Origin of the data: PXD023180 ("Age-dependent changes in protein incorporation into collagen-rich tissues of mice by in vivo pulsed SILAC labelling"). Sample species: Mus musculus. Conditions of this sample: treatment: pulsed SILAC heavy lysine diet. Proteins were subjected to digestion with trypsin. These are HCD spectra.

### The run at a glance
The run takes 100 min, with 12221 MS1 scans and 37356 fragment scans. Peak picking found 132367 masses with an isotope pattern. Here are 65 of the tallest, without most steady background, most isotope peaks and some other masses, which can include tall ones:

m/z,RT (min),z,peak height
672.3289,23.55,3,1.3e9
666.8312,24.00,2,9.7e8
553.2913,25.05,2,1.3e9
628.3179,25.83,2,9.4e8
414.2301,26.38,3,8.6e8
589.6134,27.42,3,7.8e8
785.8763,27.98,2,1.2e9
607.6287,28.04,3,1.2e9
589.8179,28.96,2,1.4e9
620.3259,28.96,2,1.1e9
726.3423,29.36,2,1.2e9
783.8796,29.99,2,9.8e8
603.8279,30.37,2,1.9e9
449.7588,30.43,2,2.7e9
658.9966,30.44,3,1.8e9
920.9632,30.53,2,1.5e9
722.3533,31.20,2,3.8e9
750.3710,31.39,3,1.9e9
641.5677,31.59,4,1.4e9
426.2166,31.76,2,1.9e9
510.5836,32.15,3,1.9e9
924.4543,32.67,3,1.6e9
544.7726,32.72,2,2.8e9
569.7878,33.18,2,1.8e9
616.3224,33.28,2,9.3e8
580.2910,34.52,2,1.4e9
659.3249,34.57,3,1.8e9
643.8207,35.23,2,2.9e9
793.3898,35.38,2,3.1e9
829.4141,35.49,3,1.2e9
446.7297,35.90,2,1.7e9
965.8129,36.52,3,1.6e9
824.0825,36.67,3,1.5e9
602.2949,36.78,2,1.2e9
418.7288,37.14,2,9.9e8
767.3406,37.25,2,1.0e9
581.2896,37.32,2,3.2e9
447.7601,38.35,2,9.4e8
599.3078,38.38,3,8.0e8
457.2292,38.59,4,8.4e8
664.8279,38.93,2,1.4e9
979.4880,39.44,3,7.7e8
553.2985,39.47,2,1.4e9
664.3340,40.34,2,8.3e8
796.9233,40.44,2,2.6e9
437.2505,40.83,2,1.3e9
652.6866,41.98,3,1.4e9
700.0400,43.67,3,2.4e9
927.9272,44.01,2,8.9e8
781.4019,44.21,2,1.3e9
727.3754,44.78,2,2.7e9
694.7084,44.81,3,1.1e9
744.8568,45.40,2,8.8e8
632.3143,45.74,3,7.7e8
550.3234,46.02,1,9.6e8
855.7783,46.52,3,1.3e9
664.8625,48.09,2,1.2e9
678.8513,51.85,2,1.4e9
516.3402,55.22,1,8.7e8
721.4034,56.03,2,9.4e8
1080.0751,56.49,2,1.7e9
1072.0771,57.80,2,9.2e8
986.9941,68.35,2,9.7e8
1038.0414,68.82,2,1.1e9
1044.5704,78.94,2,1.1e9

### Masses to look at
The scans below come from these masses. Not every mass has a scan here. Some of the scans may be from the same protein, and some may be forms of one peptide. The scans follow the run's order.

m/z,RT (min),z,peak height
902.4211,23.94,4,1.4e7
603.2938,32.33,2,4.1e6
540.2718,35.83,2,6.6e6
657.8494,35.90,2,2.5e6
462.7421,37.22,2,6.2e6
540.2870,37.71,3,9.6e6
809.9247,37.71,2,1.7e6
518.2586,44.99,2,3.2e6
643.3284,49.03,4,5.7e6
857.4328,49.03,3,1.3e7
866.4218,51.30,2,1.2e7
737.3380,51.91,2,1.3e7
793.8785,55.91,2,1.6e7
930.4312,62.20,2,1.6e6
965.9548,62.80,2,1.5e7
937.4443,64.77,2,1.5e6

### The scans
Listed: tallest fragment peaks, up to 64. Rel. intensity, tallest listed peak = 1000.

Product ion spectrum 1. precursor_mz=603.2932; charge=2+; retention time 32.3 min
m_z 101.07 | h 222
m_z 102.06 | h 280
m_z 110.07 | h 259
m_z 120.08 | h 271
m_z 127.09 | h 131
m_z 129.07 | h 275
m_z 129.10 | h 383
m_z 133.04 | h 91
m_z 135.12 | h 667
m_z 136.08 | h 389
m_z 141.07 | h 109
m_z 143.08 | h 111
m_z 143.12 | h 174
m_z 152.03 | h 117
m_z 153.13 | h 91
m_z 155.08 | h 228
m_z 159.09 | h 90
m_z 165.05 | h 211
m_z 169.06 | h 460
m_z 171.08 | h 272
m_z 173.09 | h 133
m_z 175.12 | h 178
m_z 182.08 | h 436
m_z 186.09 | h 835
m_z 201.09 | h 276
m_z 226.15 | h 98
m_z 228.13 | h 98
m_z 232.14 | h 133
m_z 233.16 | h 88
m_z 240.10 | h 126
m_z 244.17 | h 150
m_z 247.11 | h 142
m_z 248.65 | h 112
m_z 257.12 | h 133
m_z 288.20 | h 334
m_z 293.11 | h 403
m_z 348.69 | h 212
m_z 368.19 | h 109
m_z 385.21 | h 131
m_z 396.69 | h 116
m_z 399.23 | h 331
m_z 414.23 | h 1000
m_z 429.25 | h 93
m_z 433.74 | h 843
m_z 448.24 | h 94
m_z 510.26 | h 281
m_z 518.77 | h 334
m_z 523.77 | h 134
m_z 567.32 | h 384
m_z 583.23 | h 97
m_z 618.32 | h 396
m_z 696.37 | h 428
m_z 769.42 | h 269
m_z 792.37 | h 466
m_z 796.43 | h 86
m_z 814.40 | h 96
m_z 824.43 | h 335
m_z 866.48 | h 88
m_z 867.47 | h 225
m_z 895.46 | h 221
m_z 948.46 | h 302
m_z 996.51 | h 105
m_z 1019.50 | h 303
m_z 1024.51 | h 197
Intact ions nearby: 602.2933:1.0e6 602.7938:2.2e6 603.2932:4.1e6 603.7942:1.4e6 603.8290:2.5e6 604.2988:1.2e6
Leading candidate: RELPAEQAEY
Estimated probability: 99%
Competing matches: none close
Protein: Alpha-actinin-3 (Actn3, O88990)
Fragment assignments: 182.08 -> y1, 399.23 -> b3, 567.32 -> b5, 696.37 -> b6, 348.69 -> b6++, 824.43 -> b7, 895.46 -> b8, 448.24 -> b8++, 1024.51 -> b9, 293.11 -> y2-H2O, 796.43 -> a7, 867.47 -> a8, 996.51 -> a9, 101.07 -> Q immonium, 102.06 -> E immonium, 136.08 -> Y immonium

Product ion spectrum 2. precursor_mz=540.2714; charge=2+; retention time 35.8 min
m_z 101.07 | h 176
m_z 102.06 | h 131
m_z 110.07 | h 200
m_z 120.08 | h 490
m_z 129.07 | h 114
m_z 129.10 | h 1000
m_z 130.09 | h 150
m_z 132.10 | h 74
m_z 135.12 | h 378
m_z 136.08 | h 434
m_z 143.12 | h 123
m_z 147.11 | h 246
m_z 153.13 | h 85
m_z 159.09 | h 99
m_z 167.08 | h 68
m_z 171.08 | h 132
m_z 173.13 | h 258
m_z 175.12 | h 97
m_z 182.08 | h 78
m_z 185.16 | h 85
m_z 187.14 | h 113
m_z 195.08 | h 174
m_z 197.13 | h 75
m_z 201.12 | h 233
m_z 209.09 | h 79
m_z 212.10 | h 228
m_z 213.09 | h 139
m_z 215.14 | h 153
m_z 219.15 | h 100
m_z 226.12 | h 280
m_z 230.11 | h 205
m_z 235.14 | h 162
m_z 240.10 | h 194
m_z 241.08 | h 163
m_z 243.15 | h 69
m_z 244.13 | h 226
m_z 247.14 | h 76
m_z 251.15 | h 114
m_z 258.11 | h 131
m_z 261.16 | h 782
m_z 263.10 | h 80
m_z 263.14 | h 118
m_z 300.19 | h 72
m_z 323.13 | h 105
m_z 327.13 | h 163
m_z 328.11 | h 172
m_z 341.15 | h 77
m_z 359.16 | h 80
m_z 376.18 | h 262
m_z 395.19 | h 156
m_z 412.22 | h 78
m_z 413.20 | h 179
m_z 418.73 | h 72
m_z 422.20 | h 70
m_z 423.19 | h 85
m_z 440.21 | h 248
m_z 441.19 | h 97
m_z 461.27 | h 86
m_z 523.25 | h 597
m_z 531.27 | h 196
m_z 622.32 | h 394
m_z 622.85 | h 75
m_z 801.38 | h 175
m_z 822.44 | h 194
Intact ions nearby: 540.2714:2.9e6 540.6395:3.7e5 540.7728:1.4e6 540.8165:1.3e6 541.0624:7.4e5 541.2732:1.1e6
Leading candidate: QESLVFDNK
Estimated probability: 99%
Competing matches: none close
Protein: Alpha-actinin-3 (Actn3, O88990)
Fragment assignments: 147.11 -> y1, 261.16 -> y2, 376.18 -> y3, 523.25 -> y4, 622.32 -> y5, 822.44 -> y7, 258.11 -> b2, 129.10 -> y1-H2O, 130.09 -> y1-NH3, 243.15 -> y2-H2O, 244.13 -> y2-NH3, 359.16 -> y3-NH3, 240.10 -> b2-H2O, 241.08 -> b2-NH3, 327.13 -> b3-H2O, 328.11 -> b3-NH3, 440.21 -> b4-H2O, 441.19 -> b4-NH3, 801.38 -> b7-H2O, 101.07 -> a1, 230.11 -> a2, 531.27 -> p-H2O++, 173.13 -> int SL-CO, 201.12 -> int SL, 219.15 -> int VF-CO, 247.14 -> int VF, 263.10 -> int FD, 300.19 -> int SLV, 102.06 -> E immonium, 120.08 -> F immonium

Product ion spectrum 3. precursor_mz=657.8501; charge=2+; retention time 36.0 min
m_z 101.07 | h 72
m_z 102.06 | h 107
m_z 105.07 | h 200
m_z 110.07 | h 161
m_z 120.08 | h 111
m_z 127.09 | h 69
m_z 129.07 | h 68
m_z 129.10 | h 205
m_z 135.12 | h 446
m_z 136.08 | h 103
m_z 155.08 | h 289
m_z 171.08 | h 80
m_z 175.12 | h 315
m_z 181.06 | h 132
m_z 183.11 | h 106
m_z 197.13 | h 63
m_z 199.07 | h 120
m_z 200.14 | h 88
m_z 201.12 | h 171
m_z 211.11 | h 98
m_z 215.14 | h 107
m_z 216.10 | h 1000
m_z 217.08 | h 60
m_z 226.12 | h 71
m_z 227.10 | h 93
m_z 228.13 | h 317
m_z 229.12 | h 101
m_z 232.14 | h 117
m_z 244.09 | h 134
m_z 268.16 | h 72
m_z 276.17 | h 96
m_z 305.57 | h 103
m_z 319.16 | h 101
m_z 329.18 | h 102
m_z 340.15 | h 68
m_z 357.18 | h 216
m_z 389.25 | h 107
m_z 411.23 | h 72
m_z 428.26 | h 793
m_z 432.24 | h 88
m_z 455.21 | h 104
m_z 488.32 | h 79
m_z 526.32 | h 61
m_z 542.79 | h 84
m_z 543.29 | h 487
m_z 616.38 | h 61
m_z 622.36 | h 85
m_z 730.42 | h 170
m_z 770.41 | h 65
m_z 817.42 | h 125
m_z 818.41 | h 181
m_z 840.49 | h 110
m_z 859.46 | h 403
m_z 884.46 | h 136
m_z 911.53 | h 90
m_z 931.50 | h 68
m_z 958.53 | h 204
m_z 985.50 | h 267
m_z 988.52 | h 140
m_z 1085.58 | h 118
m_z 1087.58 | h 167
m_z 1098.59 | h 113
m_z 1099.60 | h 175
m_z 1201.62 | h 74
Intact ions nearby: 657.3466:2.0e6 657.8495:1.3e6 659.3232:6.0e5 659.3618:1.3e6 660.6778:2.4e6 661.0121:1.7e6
Leading candidate: INEVENQVLTR
Estimated probability: 90%
Competing matches: none close
Protein: Alpha-actinin-3 (Actn3, O88990)
Fragment assignments: 175.12 -> y1, 276.17 -> y2, 389.25 -> y3, 488.32 -> y4, 616.38 -> y5, 730.42 -> y6, 859.46 -> y7, 958.53 -> y8, 1087.58 -> y9, 1201.62 -> y10, 228.13 -> b2, 357.18 -> b3, 211.11 -> b2-NH3, 340.15 -> b3-NH3, 200.14 -> a2, 329.18 -> a3, 101.07 -> Q immonium, 102.06 -> E immonium

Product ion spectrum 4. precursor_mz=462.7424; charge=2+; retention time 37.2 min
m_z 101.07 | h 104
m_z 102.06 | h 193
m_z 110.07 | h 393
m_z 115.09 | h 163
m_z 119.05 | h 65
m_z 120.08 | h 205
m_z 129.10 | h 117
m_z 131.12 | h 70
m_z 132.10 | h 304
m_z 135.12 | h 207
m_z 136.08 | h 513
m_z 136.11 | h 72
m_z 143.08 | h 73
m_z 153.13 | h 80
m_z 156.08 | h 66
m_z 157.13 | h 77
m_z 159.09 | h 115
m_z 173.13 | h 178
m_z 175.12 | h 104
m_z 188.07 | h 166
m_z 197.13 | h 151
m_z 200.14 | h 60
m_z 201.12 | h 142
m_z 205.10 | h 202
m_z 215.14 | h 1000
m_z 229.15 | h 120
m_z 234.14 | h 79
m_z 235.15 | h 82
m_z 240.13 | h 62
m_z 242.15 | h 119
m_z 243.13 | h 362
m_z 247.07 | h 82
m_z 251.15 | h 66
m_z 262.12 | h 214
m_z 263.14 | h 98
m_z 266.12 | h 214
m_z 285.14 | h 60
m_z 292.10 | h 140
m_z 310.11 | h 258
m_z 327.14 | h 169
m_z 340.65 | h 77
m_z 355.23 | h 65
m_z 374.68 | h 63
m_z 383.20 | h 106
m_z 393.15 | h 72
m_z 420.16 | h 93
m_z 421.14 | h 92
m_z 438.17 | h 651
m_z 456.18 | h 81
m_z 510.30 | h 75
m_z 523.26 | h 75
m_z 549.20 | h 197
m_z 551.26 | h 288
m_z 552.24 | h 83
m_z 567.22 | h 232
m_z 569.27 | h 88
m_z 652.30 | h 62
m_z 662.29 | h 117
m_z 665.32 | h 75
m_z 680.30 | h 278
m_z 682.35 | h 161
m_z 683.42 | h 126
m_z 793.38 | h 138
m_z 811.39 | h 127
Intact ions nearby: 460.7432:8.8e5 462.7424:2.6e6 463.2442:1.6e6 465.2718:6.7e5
Leading candidate: LEGDHQLI
Estimated probability: 50%
Competing matches: LEGDHQLL, probability 50%
Leucine and isoleucine cannot be told apart here.
Protein: Alpha-actinin-3 (Actn3, O88990) (or a close relative)
Fragment assignments for the leading candidate: 132.10 -> y1, 510.30 -> y4, 682.35 -> y6, 811.39 -> y7, 243.13 -> b2, 552.24 -> b5, 680.30 -> b6, 340.65 -> b6++, 793.38 -> b7, 355.23 -> y3-H2O, 665.32 -> y6-NH3, 662.29 -> b6-H2O, 215.14 -> a2, 652.30 -> a6, 310.11 -> int GDH, 438.17 -> int GDHQ, 101.07 -> Q immonium, 102.06 -> E immonium, 110.07 -> H immonium

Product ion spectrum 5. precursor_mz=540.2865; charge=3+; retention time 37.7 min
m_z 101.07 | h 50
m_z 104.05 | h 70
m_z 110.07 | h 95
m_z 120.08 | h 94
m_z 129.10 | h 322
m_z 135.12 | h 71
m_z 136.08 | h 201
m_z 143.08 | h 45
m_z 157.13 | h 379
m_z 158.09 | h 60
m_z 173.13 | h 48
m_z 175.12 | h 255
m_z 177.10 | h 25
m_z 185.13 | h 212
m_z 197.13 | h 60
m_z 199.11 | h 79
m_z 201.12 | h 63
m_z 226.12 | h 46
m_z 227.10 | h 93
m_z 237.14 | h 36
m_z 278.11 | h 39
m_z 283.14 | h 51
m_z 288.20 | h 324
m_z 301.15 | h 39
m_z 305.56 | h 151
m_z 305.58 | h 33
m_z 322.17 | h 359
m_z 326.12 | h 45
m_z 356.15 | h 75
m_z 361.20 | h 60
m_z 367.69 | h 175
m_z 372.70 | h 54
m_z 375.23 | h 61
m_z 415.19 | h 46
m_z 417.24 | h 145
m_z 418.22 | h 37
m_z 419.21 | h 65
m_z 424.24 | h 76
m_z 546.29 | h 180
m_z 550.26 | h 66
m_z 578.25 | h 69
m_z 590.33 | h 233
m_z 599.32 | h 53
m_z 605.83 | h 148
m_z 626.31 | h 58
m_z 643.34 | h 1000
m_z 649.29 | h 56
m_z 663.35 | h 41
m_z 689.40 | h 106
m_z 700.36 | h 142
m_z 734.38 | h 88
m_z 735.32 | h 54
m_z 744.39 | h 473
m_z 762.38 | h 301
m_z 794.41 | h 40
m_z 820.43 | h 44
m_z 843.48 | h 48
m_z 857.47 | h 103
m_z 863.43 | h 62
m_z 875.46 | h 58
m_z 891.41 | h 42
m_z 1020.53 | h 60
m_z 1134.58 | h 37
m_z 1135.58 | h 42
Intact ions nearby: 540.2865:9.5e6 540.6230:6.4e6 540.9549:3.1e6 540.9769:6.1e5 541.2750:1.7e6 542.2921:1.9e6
Leading candidate: LAGDKNYITPEELR
Estimated probability: 99%
Competing matches: none close
Protein: Alpha-actinin-3 (Actn3, O88990)
Fragment assignments: 175.12 -> y1, 288.20 -> y2, 417.24 -> y3, 546.29 -> y4, 643.34 -> y5, 322.17 -> y5++, 744.39 -> y6, 372.70 -> y6++, 857.47 -> y7, 1020.53 -> y8, 1134.58 -> y9, 185.13 -> b2, 599.32 -> b6, 762.38 -> b7, 875.46 -> b8, 158.09 -> y1-NH3, 626.31 -> y5-NH3, 157.13 -> a2, 734.38 -> a7, 199.11 -> int TP, 227.10 -> int PE, 278.11 -> int NY, 301.15 -> int GDK, 356.15 -> int PEE, 415.19 -> int GDKN, 136.08 -> Y immonium, 1135.58 -> y9 isotope

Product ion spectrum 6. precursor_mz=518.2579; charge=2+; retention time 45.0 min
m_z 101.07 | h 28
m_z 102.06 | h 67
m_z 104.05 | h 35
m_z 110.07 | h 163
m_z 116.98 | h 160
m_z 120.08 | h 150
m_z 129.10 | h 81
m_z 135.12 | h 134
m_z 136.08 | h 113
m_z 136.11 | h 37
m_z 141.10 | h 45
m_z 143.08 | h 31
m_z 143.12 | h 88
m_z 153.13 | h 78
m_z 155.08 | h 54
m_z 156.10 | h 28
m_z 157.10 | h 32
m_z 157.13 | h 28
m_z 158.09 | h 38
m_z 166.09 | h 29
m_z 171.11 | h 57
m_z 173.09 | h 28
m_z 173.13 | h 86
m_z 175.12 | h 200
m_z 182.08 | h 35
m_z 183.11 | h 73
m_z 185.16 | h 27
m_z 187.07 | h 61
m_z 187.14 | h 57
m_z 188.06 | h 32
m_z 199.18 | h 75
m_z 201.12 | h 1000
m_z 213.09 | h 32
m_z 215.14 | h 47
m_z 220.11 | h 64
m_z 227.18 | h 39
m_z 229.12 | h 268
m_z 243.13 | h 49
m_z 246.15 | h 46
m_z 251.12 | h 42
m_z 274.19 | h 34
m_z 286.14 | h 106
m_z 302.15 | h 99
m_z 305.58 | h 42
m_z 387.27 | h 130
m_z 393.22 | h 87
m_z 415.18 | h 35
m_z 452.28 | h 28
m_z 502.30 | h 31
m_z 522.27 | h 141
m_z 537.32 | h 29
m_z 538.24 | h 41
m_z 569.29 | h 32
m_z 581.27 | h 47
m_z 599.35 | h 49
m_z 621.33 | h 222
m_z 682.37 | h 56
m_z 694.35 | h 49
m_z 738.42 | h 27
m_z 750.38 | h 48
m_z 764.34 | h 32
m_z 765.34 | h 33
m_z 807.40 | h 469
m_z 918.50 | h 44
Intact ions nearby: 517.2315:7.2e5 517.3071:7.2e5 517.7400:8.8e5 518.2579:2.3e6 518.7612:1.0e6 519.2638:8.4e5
Leading candidate: DLGEVEFAR
Estimated probability: 99%
Competing matches: none close
Protein: Alpha-actinin-3 (Actn3, O88990)
Fragment assignments: 175.12 -> y1, 246.15 -> y2, 393.22 -> y3, 522.27 -> y4, 621.33 -> y5, 750.38 -> y6, 807.40 -> y7, 229.12 -> b2, 286.14 -> b3, 415.18 -> b4, 158.09 -> y1-NH3, 201.12 -> a2, 143.12 -> int LG-CO, 171.11 -> int LG, 187.07 -> int GE, 102.06 -> E immonium, 120.08 -> F immonium

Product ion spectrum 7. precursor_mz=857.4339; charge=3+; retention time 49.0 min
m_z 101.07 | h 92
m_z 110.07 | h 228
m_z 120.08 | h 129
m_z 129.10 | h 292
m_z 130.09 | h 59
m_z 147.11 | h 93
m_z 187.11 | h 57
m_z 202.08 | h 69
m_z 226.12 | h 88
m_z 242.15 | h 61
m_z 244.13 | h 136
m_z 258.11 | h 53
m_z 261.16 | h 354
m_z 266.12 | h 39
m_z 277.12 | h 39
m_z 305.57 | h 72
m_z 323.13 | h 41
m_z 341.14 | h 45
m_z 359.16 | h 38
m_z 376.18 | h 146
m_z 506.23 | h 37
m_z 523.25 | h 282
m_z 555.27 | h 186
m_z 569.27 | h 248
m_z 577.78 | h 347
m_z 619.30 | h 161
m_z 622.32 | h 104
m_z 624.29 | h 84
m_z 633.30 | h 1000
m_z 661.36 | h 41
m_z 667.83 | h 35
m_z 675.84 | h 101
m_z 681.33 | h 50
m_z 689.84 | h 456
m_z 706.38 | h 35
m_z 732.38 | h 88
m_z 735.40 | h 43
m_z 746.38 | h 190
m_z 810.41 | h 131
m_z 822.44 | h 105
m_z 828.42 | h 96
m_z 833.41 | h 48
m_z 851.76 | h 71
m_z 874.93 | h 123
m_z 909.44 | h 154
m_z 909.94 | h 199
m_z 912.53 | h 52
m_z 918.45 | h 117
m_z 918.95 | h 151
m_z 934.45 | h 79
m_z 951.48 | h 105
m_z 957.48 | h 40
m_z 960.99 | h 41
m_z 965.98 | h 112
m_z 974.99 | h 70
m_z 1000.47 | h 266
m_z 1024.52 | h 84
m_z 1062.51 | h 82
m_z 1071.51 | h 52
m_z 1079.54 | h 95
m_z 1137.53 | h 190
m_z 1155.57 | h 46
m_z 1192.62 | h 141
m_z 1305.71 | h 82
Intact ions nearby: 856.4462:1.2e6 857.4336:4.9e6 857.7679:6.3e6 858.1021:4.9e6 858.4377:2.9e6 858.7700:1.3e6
Against scan 2, this peptide measures about 1490.75 Da heavier. The peaks in common include that scan's y1, y2, y3, y4, y5 and y7.
Leading candidate: SNIDRLEGDHQLLQESLVFDNK
Estimated probability: 99%
Competing matches: none close
Protein: Alpha-actinin-3 (Actn3, O88990)
Fragment assignments: 147.11 -> y1, 261.16 -> y2, 376.18 -> y3, 523.25 -> y4, 622.32 -> y5, 735.40 -> y6, 822.44 -> y7, 951.48 -> y8, 1079.54 -> y9, 1192.62 -> y10, 1305.71 -> y11, 202.08 -> b2, 828.42 -> b7, 1000.47 -> b9, 1137.53 -> b10, 569.27 -> b10++, 633.30 -> b11++, 689.84 -> b12++, 746.38 -> b13++, 810.41 -> b14++, 874.93 -> b15++, 918.45 -> b16++, 974.99 -> b17++, 1024.52 -> b18++, 1155.57 -> b20++, 129.10 -> y1-H2O, 130.09 -> y1-NH3, 244.13 -> y2-NH3, 359.16 -> y3-NH3, 506.23 -> y4-NH3, 934.45 -> y8-NH3, 1062.51 -> y9-NH3, 624.29 -> b11-H2O++, 681.33 -> b12-NH3++, 909.44 -> b16-H2O++, 909.94 -> b16-NH3++, 965.98 -> b17-H2O++, 851.76 -> p-NH3+++, 242.15 -> int QL, 258.11 -> int QE, 266.12 -> int HQ, 101.07 -> Q immonium, 110.07 -> H immonium, 120.08 -> F immonium, 918.95 -> b16++ isotope

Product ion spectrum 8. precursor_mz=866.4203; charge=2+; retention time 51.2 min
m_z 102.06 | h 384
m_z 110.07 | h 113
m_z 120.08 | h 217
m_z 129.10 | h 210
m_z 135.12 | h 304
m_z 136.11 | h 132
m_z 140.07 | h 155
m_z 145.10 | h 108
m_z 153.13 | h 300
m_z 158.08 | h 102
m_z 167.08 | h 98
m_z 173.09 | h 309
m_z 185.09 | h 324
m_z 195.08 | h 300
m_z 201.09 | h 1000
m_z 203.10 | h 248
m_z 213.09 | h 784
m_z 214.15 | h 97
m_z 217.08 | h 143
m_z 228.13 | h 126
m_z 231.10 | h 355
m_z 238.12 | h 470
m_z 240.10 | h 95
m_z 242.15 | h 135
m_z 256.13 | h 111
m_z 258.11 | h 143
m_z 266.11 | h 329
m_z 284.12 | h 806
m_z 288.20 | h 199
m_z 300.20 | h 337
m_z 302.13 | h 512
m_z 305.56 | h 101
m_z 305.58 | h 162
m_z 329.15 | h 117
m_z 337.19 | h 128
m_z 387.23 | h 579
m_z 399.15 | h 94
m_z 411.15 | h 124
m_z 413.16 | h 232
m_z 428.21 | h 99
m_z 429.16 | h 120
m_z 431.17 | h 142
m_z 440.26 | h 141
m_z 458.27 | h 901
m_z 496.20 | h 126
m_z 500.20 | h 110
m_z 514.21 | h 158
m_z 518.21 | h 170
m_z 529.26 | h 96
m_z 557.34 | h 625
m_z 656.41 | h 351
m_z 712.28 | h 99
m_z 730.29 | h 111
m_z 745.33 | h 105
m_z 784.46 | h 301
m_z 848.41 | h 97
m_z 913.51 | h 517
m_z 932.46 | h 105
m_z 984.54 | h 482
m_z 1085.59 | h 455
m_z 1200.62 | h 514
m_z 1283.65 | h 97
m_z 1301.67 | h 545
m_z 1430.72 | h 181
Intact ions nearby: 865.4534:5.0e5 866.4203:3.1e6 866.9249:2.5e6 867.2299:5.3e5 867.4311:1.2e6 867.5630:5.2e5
Leading candidate: ETAETDTAEQVVASFK[+6.0201]
Estimated probability: 99%
Competing matches: none close
Protein: Alpha-actinin-3 (Actn3, O88990)
Fragment assignments: 153.13 -> y1, 300.20 -> y2, 387.23 -> y3, 458.27 -> y4, 557.34 -> y5, 656.41 -> y6, 784.46 -> y7, 913.51 -> y8, 984.54 -> y9, 1085.59 -> y10, 1200.62 -> y11, 1301.67 -> y12, 1430.72 -> y13, 231.10 -> b2, 302.13 -> b3, 431.17 -> b4, 135.12 -> y1-H2O, 136.11 -> y1-NH3, 440.26 -> y4-H2O, 1283.65 -> y12-H2O, 213.09 -> b2-H2O, 284.12 -> b3-H2O, 413.16 -> b4-H2O, 514.21 -> b5-H2O, 730.29 -> b7-H2O, 102.06 -> a1, 203.10 -> a2, 145.10 -> int TA-CO, 173.09 -> int TA, 201.09 -> int AE, 217.08 -> int TD, 228.13 -> int QV, 240.10 -> int EQ-H2O, 258.11 -> int EQ, 329.15 -> int AEQ, 428.21 -> int AEQV, 120.08 -> F immonium

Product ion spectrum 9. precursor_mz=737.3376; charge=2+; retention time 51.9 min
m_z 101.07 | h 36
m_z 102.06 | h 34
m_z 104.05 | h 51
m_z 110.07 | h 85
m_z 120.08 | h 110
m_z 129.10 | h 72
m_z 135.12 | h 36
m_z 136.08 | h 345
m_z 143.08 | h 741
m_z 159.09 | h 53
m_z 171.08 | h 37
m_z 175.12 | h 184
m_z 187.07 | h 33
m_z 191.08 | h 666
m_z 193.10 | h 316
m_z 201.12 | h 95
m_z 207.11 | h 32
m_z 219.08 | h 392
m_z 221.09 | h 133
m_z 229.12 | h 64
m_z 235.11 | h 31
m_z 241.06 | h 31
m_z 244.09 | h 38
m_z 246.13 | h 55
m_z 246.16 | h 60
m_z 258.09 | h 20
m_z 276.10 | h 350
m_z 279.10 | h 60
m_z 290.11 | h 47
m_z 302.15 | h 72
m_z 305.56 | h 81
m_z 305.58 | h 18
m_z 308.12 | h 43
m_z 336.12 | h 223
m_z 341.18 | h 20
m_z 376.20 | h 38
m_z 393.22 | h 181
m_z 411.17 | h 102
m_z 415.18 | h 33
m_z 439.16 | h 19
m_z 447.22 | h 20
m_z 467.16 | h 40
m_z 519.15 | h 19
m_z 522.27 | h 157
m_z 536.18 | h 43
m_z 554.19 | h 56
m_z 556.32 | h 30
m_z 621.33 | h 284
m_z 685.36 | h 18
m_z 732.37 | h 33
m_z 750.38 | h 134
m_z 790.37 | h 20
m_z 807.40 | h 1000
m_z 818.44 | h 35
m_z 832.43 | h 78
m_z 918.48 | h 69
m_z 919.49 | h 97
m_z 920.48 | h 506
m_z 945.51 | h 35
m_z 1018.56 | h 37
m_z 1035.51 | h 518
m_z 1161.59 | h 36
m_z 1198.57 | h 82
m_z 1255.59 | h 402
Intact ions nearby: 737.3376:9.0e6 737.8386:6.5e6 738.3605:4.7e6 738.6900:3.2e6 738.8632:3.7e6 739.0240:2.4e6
Compared with scan 6, the neutral mass is about 438.16 Da heavier. The peaks in common include scan 6's y1, y2, y3, y4, y5, y6 and y7.
Leading candidate: SMGYDLGEVEFAR
Estimated probability: 99%
Competing matches: none close
Protein: Alpha-actinin-3 (Actn3, O88990)
Fragment assignments: 175.12 -> y1, 246.16 -> y2, 393.22 -> y3, 522.27 -> y4, 621.33 -> y5, 750.38 -> y6, 807.40 -> y7, 920.48 -> y8, 1035.51 -> y9, 1198.57 -> y10, 1255.59 -> y11, 219.08 -> b2, 276.10 -> b3, 439.16 -> b4, 554.19 -> b5, 376.20 -> y3-NH3, 732.37 -> y6-H2O, 790.37 -> y7-NH3, 258.09 -> b3-H2O, 536.18 -> b5-H2O, 191.08 -> a2, 411.17 -> a4, 187.07 -> int GE, 193.10 -> int GY-CO, 201.12 -> int DL-CO, 221.09 -> int GY, 229.12 -> int DL, 279.10 -> int YD, 336.12 -> int GYD, 415.18 -> int DLGE, 447.22 -> int VEFA, 467.16 -> int MGYD, 102.06 -> E immonium, 104.05 -> M immonium, 120.08 -> F immonium, 136.08 -> Y immonium

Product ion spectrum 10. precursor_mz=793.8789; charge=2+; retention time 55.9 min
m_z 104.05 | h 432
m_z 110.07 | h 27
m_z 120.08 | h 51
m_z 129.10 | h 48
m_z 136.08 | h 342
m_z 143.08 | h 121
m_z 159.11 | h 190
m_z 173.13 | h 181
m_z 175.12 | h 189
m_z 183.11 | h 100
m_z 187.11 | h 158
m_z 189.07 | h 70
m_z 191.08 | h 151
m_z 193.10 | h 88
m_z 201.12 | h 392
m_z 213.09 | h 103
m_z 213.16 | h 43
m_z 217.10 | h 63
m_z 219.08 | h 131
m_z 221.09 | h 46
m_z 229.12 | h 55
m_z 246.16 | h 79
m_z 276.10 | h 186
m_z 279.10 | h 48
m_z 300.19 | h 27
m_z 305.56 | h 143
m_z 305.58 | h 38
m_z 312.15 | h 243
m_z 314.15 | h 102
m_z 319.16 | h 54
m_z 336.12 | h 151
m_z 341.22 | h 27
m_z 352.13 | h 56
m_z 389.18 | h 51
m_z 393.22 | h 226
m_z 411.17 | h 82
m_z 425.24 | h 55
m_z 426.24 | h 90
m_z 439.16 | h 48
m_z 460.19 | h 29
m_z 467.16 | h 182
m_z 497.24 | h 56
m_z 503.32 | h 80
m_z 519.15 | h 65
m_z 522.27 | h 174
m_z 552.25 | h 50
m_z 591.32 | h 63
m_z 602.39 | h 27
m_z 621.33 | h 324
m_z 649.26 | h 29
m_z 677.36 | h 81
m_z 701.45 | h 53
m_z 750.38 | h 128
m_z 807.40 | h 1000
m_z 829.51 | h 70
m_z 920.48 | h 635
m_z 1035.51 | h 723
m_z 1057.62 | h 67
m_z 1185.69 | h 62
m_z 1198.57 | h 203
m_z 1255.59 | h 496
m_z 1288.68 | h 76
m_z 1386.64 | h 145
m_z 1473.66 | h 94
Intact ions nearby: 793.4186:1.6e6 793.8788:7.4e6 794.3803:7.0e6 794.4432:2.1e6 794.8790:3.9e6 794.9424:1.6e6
Compared with scan 9, the neutral mass is about 113.08 Da heavier. The peaks in common include scan 9's y4, y5, y6, y7, y8, y9, y10 and y11. Moved by the same mass: that scan's b3 to 389.18 (b4 here), b4 to 552.25 (b5 here).
Leading candidate: ISMGYDLGEVEFAR
Estimated probability: 99%
Competing matches: none close
Protein: Alpha-actinin-3 (Actn3, O88990)
Fragment assignments: 175.12 -> y1, 246.16 -> y2, 393.22 -> y3, 522.27 -> y4, 621.33 -> y5, 750.38 -> y6, 807.40 -> y7, 920.48 -> y8, 1035.51 -> y9, 1198.57 -> y10, 1255.59 -> y11, 1386.64 -> y12, 1473.66 -> y13, 201.12 -> b2, 389.18 -> b4, 552.25 -> b5, 183.11 -> b2-H2O, 314.15 -> b3-H2O, 649.26 -> b6-H2O, 173.13 -> a2, 189.07 -> int MG, 191.08 -> int SM-CO, 193.10 -> int GY-CO, 219.08 -> int SM, 221.09 -> int GY, 229.12 -> int DL, 276.10 -> int SMG, 279.10 -> int YD, 336.12 -> int GYD, 352.13 -> int MGY, 439.16 -> int SMGY, 467.16 -> int MGYD, 104.05 -> M immonium, 120.08 -> F immonium, 136.08 -> Y immonium

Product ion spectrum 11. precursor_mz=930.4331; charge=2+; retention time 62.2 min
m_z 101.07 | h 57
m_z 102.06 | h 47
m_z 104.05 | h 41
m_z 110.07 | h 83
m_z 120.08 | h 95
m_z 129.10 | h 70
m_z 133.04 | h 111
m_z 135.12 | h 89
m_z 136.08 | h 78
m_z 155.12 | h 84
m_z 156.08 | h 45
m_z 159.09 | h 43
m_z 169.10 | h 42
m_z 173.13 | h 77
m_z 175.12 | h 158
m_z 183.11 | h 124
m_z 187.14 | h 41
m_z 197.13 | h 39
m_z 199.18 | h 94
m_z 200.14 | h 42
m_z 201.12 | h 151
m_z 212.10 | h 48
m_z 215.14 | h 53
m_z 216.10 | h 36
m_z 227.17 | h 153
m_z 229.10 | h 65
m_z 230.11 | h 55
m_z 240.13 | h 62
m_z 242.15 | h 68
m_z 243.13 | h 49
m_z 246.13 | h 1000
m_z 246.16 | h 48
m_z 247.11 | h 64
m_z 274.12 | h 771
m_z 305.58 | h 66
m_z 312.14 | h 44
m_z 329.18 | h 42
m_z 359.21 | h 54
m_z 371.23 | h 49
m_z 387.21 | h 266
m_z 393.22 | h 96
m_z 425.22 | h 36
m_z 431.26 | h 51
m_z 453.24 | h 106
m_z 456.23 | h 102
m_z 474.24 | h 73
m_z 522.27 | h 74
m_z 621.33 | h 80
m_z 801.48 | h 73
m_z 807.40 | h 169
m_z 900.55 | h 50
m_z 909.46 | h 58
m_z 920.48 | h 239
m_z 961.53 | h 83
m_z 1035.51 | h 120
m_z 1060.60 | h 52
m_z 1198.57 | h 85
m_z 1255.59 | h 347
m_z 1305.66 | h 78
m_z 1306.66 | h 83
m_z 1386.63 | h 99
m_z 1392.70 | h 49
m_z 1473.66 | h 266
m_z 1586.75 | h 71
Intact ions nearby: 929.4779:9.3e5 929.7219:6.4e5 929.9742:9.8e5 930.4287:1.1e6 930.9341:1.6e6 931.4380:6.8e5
Compared with scan 10, the neutral mass is about 273.11 Da heavier. Recurring here: that scan's y5, y7, y8, y9, y10, y11, y12 and y13. Shifted by that mass: scan 10's b2 to 474.24 (b4 here).
Leading candidate: C[+57.0215]LISMGYDLGEVEFAR
Estimated probability: 99%
Competing matches: none close
Protein: Alpha-actinin-3 (Actn3, O88990)
Fragment assignments: 175.12 -> y1, 246.16 -> y2, 393.22 -> y3, 522.27 -> y4, 621.33 -> y5, 807.40 -> y7, 920.48 -> y8, 1035.51 -> y9, 1198.57 -> y10, 1255.59 -> y11, 1386.63 -> y12, 1473.66 -> y13, 1586.75 -> y14, 274.12 -> b2, 387.21 -> b3, 474.24 -> b4, 456.23 -> b4-H2O, 133.04 -> a1, 246.13 -> a2, 359.21 -> a3, 173.13 -> int IS-CO, 183.11 -> int IS-H2O, 199.18 -> int LI-CO, 201.12 -> int IS, 227.17 -> int LI, 102.06 -> E immonium, 104.05 -> M immonium, 120.08 -> F immonium, 136.08 -> Y immonium

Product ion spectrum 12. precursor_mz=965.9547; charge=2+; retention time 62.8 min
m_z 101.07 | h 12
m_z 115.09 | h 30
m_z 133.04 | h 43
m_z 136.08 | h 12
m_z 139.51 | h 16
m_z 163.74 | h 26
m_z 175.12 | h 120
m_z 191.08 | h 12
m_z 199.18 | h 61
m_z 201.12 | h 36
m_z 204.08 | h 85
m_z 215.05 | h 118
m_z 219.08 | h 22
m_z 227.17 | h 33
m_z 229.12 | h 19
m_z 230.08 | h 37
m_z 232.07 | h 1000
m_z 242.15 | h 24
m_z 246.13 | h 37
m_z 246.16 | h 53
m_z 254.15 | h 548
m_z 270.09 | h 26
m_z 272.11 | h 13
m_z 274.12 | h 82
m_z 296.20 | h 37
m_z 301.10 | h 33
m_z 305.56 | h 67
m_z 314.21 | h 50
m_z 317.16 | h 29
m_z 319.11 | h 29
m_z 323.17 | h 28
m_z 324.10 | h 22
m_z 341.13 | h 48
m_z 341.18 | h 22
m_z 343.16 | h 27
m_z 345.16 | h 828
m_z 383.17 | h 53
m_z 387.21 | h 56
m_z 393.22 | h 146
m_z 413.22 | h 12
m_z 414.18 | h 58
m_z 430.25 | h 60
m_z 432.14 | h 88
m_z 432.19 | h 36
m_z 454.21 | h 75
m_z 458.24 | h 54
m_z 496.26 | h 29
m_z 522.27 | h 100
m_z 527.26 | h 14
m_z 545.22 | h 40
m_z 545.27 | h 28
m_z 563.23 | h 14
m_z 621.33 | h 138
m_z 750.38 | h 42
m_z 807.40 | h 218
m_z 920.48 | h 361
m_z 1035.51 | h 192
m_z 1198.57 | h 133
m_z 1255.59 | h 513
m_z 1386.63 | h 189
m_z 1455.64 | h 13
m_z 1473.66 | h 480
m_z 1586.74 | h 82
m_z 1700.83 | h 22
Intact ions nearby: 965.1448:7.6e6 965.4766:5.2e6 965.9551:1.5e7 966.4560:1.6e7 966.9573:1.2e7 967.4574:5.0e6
Compared with scan 11, this peptide measures about 71.04 Da heavier. The peaks in common include that scan's y7, y8, y9, y10, y11, y12, y13 and y14. Shifted by that mass: that scan's b2 to 345.16 (b3 here), b3 to 458.24 (b4 here), b4 to 545.27 (b5 here).
Leading candidate: AC[+57.0215]LISMGYDLGEVEFAR
Estimated probability: 99%
Competing matches: none close
Protein: Alpha-actinin-3 (Actn3, O88990)
Fragment assignments: 175.12 -> y1, 246.16 -> y2, 393.22 -> y3, 522.27 -> y4, 621.33 -> y5, 750.38 -> y6, 807.40 -> y7, 920.48 -> y8, 1035.51 -> y9, 1198.57 -> y10, 1255.59 -> y11, 1386.63 -> y12, 1473.66 -> y13, 1586.74 -> y14, 232.07 -> b2, 345.16 -> b3, 458.24 -> b4, 545.27 -> b5, 1455.64 -> y13-H2O, 527.26 -> b5-H2O, 204.08 -> a2, 317.16 -> a3, 430.25 -> a4, 191.08 -> int SM-CO, 199.18 -> int LI-CO, 201.12 -> int IS, 219.08 -> int SM, 227.17 -> int LI, 229.12 -> int DL, 246.13 -> int C[+57.0215]L-CO, 274.12 -> int C[+57.0215]L, 296.20 -> int LIS-H2O, 314.21 -> int LIS, 387.21 -> int C[+57.0215]LI, 133.04 -> C(cam) immonium, 136.08 -> Y immonium

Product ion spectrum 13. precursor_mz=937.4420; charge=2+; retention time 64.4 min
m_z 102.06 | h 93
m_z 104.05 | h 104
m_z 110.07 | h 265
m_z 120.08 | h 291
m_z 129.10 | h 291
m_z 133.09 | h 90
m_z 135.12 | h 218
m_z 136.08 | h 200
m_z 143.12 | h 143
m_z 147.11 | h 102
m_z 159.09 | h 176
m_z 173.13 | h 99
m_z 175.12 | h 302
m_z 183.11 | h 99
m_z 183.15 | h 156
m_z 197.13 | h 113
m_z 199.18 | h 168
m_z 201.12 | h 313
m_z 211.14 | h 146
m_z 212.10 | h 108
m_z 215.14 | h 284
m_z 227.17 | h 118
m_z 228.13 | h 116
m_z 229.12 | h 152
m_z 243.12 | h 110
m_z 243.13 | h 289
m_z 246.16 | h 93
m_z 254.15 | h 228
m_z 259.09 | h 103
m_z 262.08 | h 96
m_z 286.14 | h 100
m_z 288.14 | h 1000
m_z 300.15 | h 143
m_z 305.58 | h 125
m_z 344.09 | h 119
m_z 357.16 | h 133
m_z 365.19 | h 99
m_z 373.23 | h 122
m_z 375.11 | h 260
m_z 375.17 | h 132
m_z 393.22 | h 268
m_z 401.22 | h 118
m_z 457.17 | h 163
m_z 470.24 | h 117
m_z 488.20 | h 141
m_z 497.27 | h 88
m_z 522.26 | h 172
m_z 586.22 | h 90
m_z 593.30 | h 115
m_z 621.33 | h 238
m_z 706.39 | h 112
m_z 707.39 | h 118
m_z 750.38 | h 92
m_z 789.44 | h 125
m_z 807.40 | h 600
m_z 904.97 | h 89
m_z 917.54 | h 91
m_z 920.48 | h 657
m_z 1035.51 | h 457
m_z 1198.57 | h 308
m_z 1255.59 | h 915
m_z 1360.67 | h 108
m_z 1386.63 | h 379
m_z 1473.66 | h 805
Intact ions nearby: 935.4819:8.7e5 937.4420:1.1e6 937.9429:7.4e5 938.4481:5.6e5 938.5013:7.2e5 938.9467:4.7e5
Relative to scan 12, this peptide measures about 57.03 Da lighter. The peaks in common include that scan's y6, y7, y8, y9, y10, y11, y12 and y13. Moved by the same mass: scan 12's b3 to 288.14, b4 to 401.22.
Leading candidate: ACLISMGYDLGEVEFAR
Estimated probability: 99%
Competing matches: none close
Protein: Alpha-actinin-3 (Actn3, O88990)
Fragment assignments: 175.12 -> y1, 246.16 -> y2, 393.22 -> y3, 522.26 -> y4, 621.33 -> y5, 750.38 -> y6, 807.40 -> y7, 920.48 -> y8, 1035.51 -> y9, 1198.57 -> y10, 1255.59 -> y11, 1386.63 -> y12, 1473.66 -> y13, 288.14 -> b3, 401.22 -> b4, 470.24 -> b5-H2O, 373.23 -> a4, 173.13 -> int IS-CO, 183.11 -> int IS-H2O, 199.18 -> int LI-CO, 201.12 -> int IS, 227.17 -> int LI, 229.12 -> int DL, 286.14 -> int DLG, 300.15 -> int LGE, 102.06 -> E immonium, 104.05 -> M immonium, 120.08 -> F immonium, 136.08 -> Y immonium

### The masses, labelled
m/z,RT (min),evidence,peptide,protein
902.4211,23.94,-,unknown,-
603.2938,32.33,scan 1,RELPAEQAEY,Actn3
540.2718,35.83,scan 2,QESLVFDNK,Actn3
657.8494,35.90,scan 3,INEVENQVLTR,Actn3
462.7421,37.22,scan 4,LEGDHQLI (I or L uncertain),Actn3 (or a close relative)
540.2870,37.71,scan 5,LAGDKNYITPEELR,Actn3
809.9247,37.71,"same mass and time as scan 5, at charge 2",LAGDKNYITPEELR,Actn3
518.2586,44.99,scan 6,DLGEVEFAR,Actn3
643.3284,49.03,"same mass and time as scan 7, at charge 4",SNIDRLEGDHQLLQESLVFDNK,Actn3
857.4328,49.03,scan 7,SNIDRLEGDHQLLQESLVFDNK,Actn3
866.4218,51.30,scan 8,ETAETDTAEQVVASFK[+6.0201],Actn3
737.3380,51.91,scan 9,SMGYDLGEVEFAR,Actn3
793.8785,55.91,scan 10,ISMGYDLGEVEFAR,Actn3
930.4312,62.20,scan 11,C[+57.0215]LISMGYDLGEVEFAR,Actn3
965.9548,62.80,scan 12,AC[+57.0215]LISMGYDLGEVEFAR,Actn3
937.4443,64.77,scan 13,ACLISMGYDLGEVEFAR,Actn3

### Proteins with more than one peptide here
- Scans 1, 2, 3, 4, 5, 6, 7, 8, 9, 10, 11, 12 and 13: 12 peptides of Alpha-actinin-3 (Actn3, O88990). These scans cover residues 696-717, 741-751, 786-802, 827-842 and 844-867 of its 900 residues. 1 of the peptides could also come from a close relative.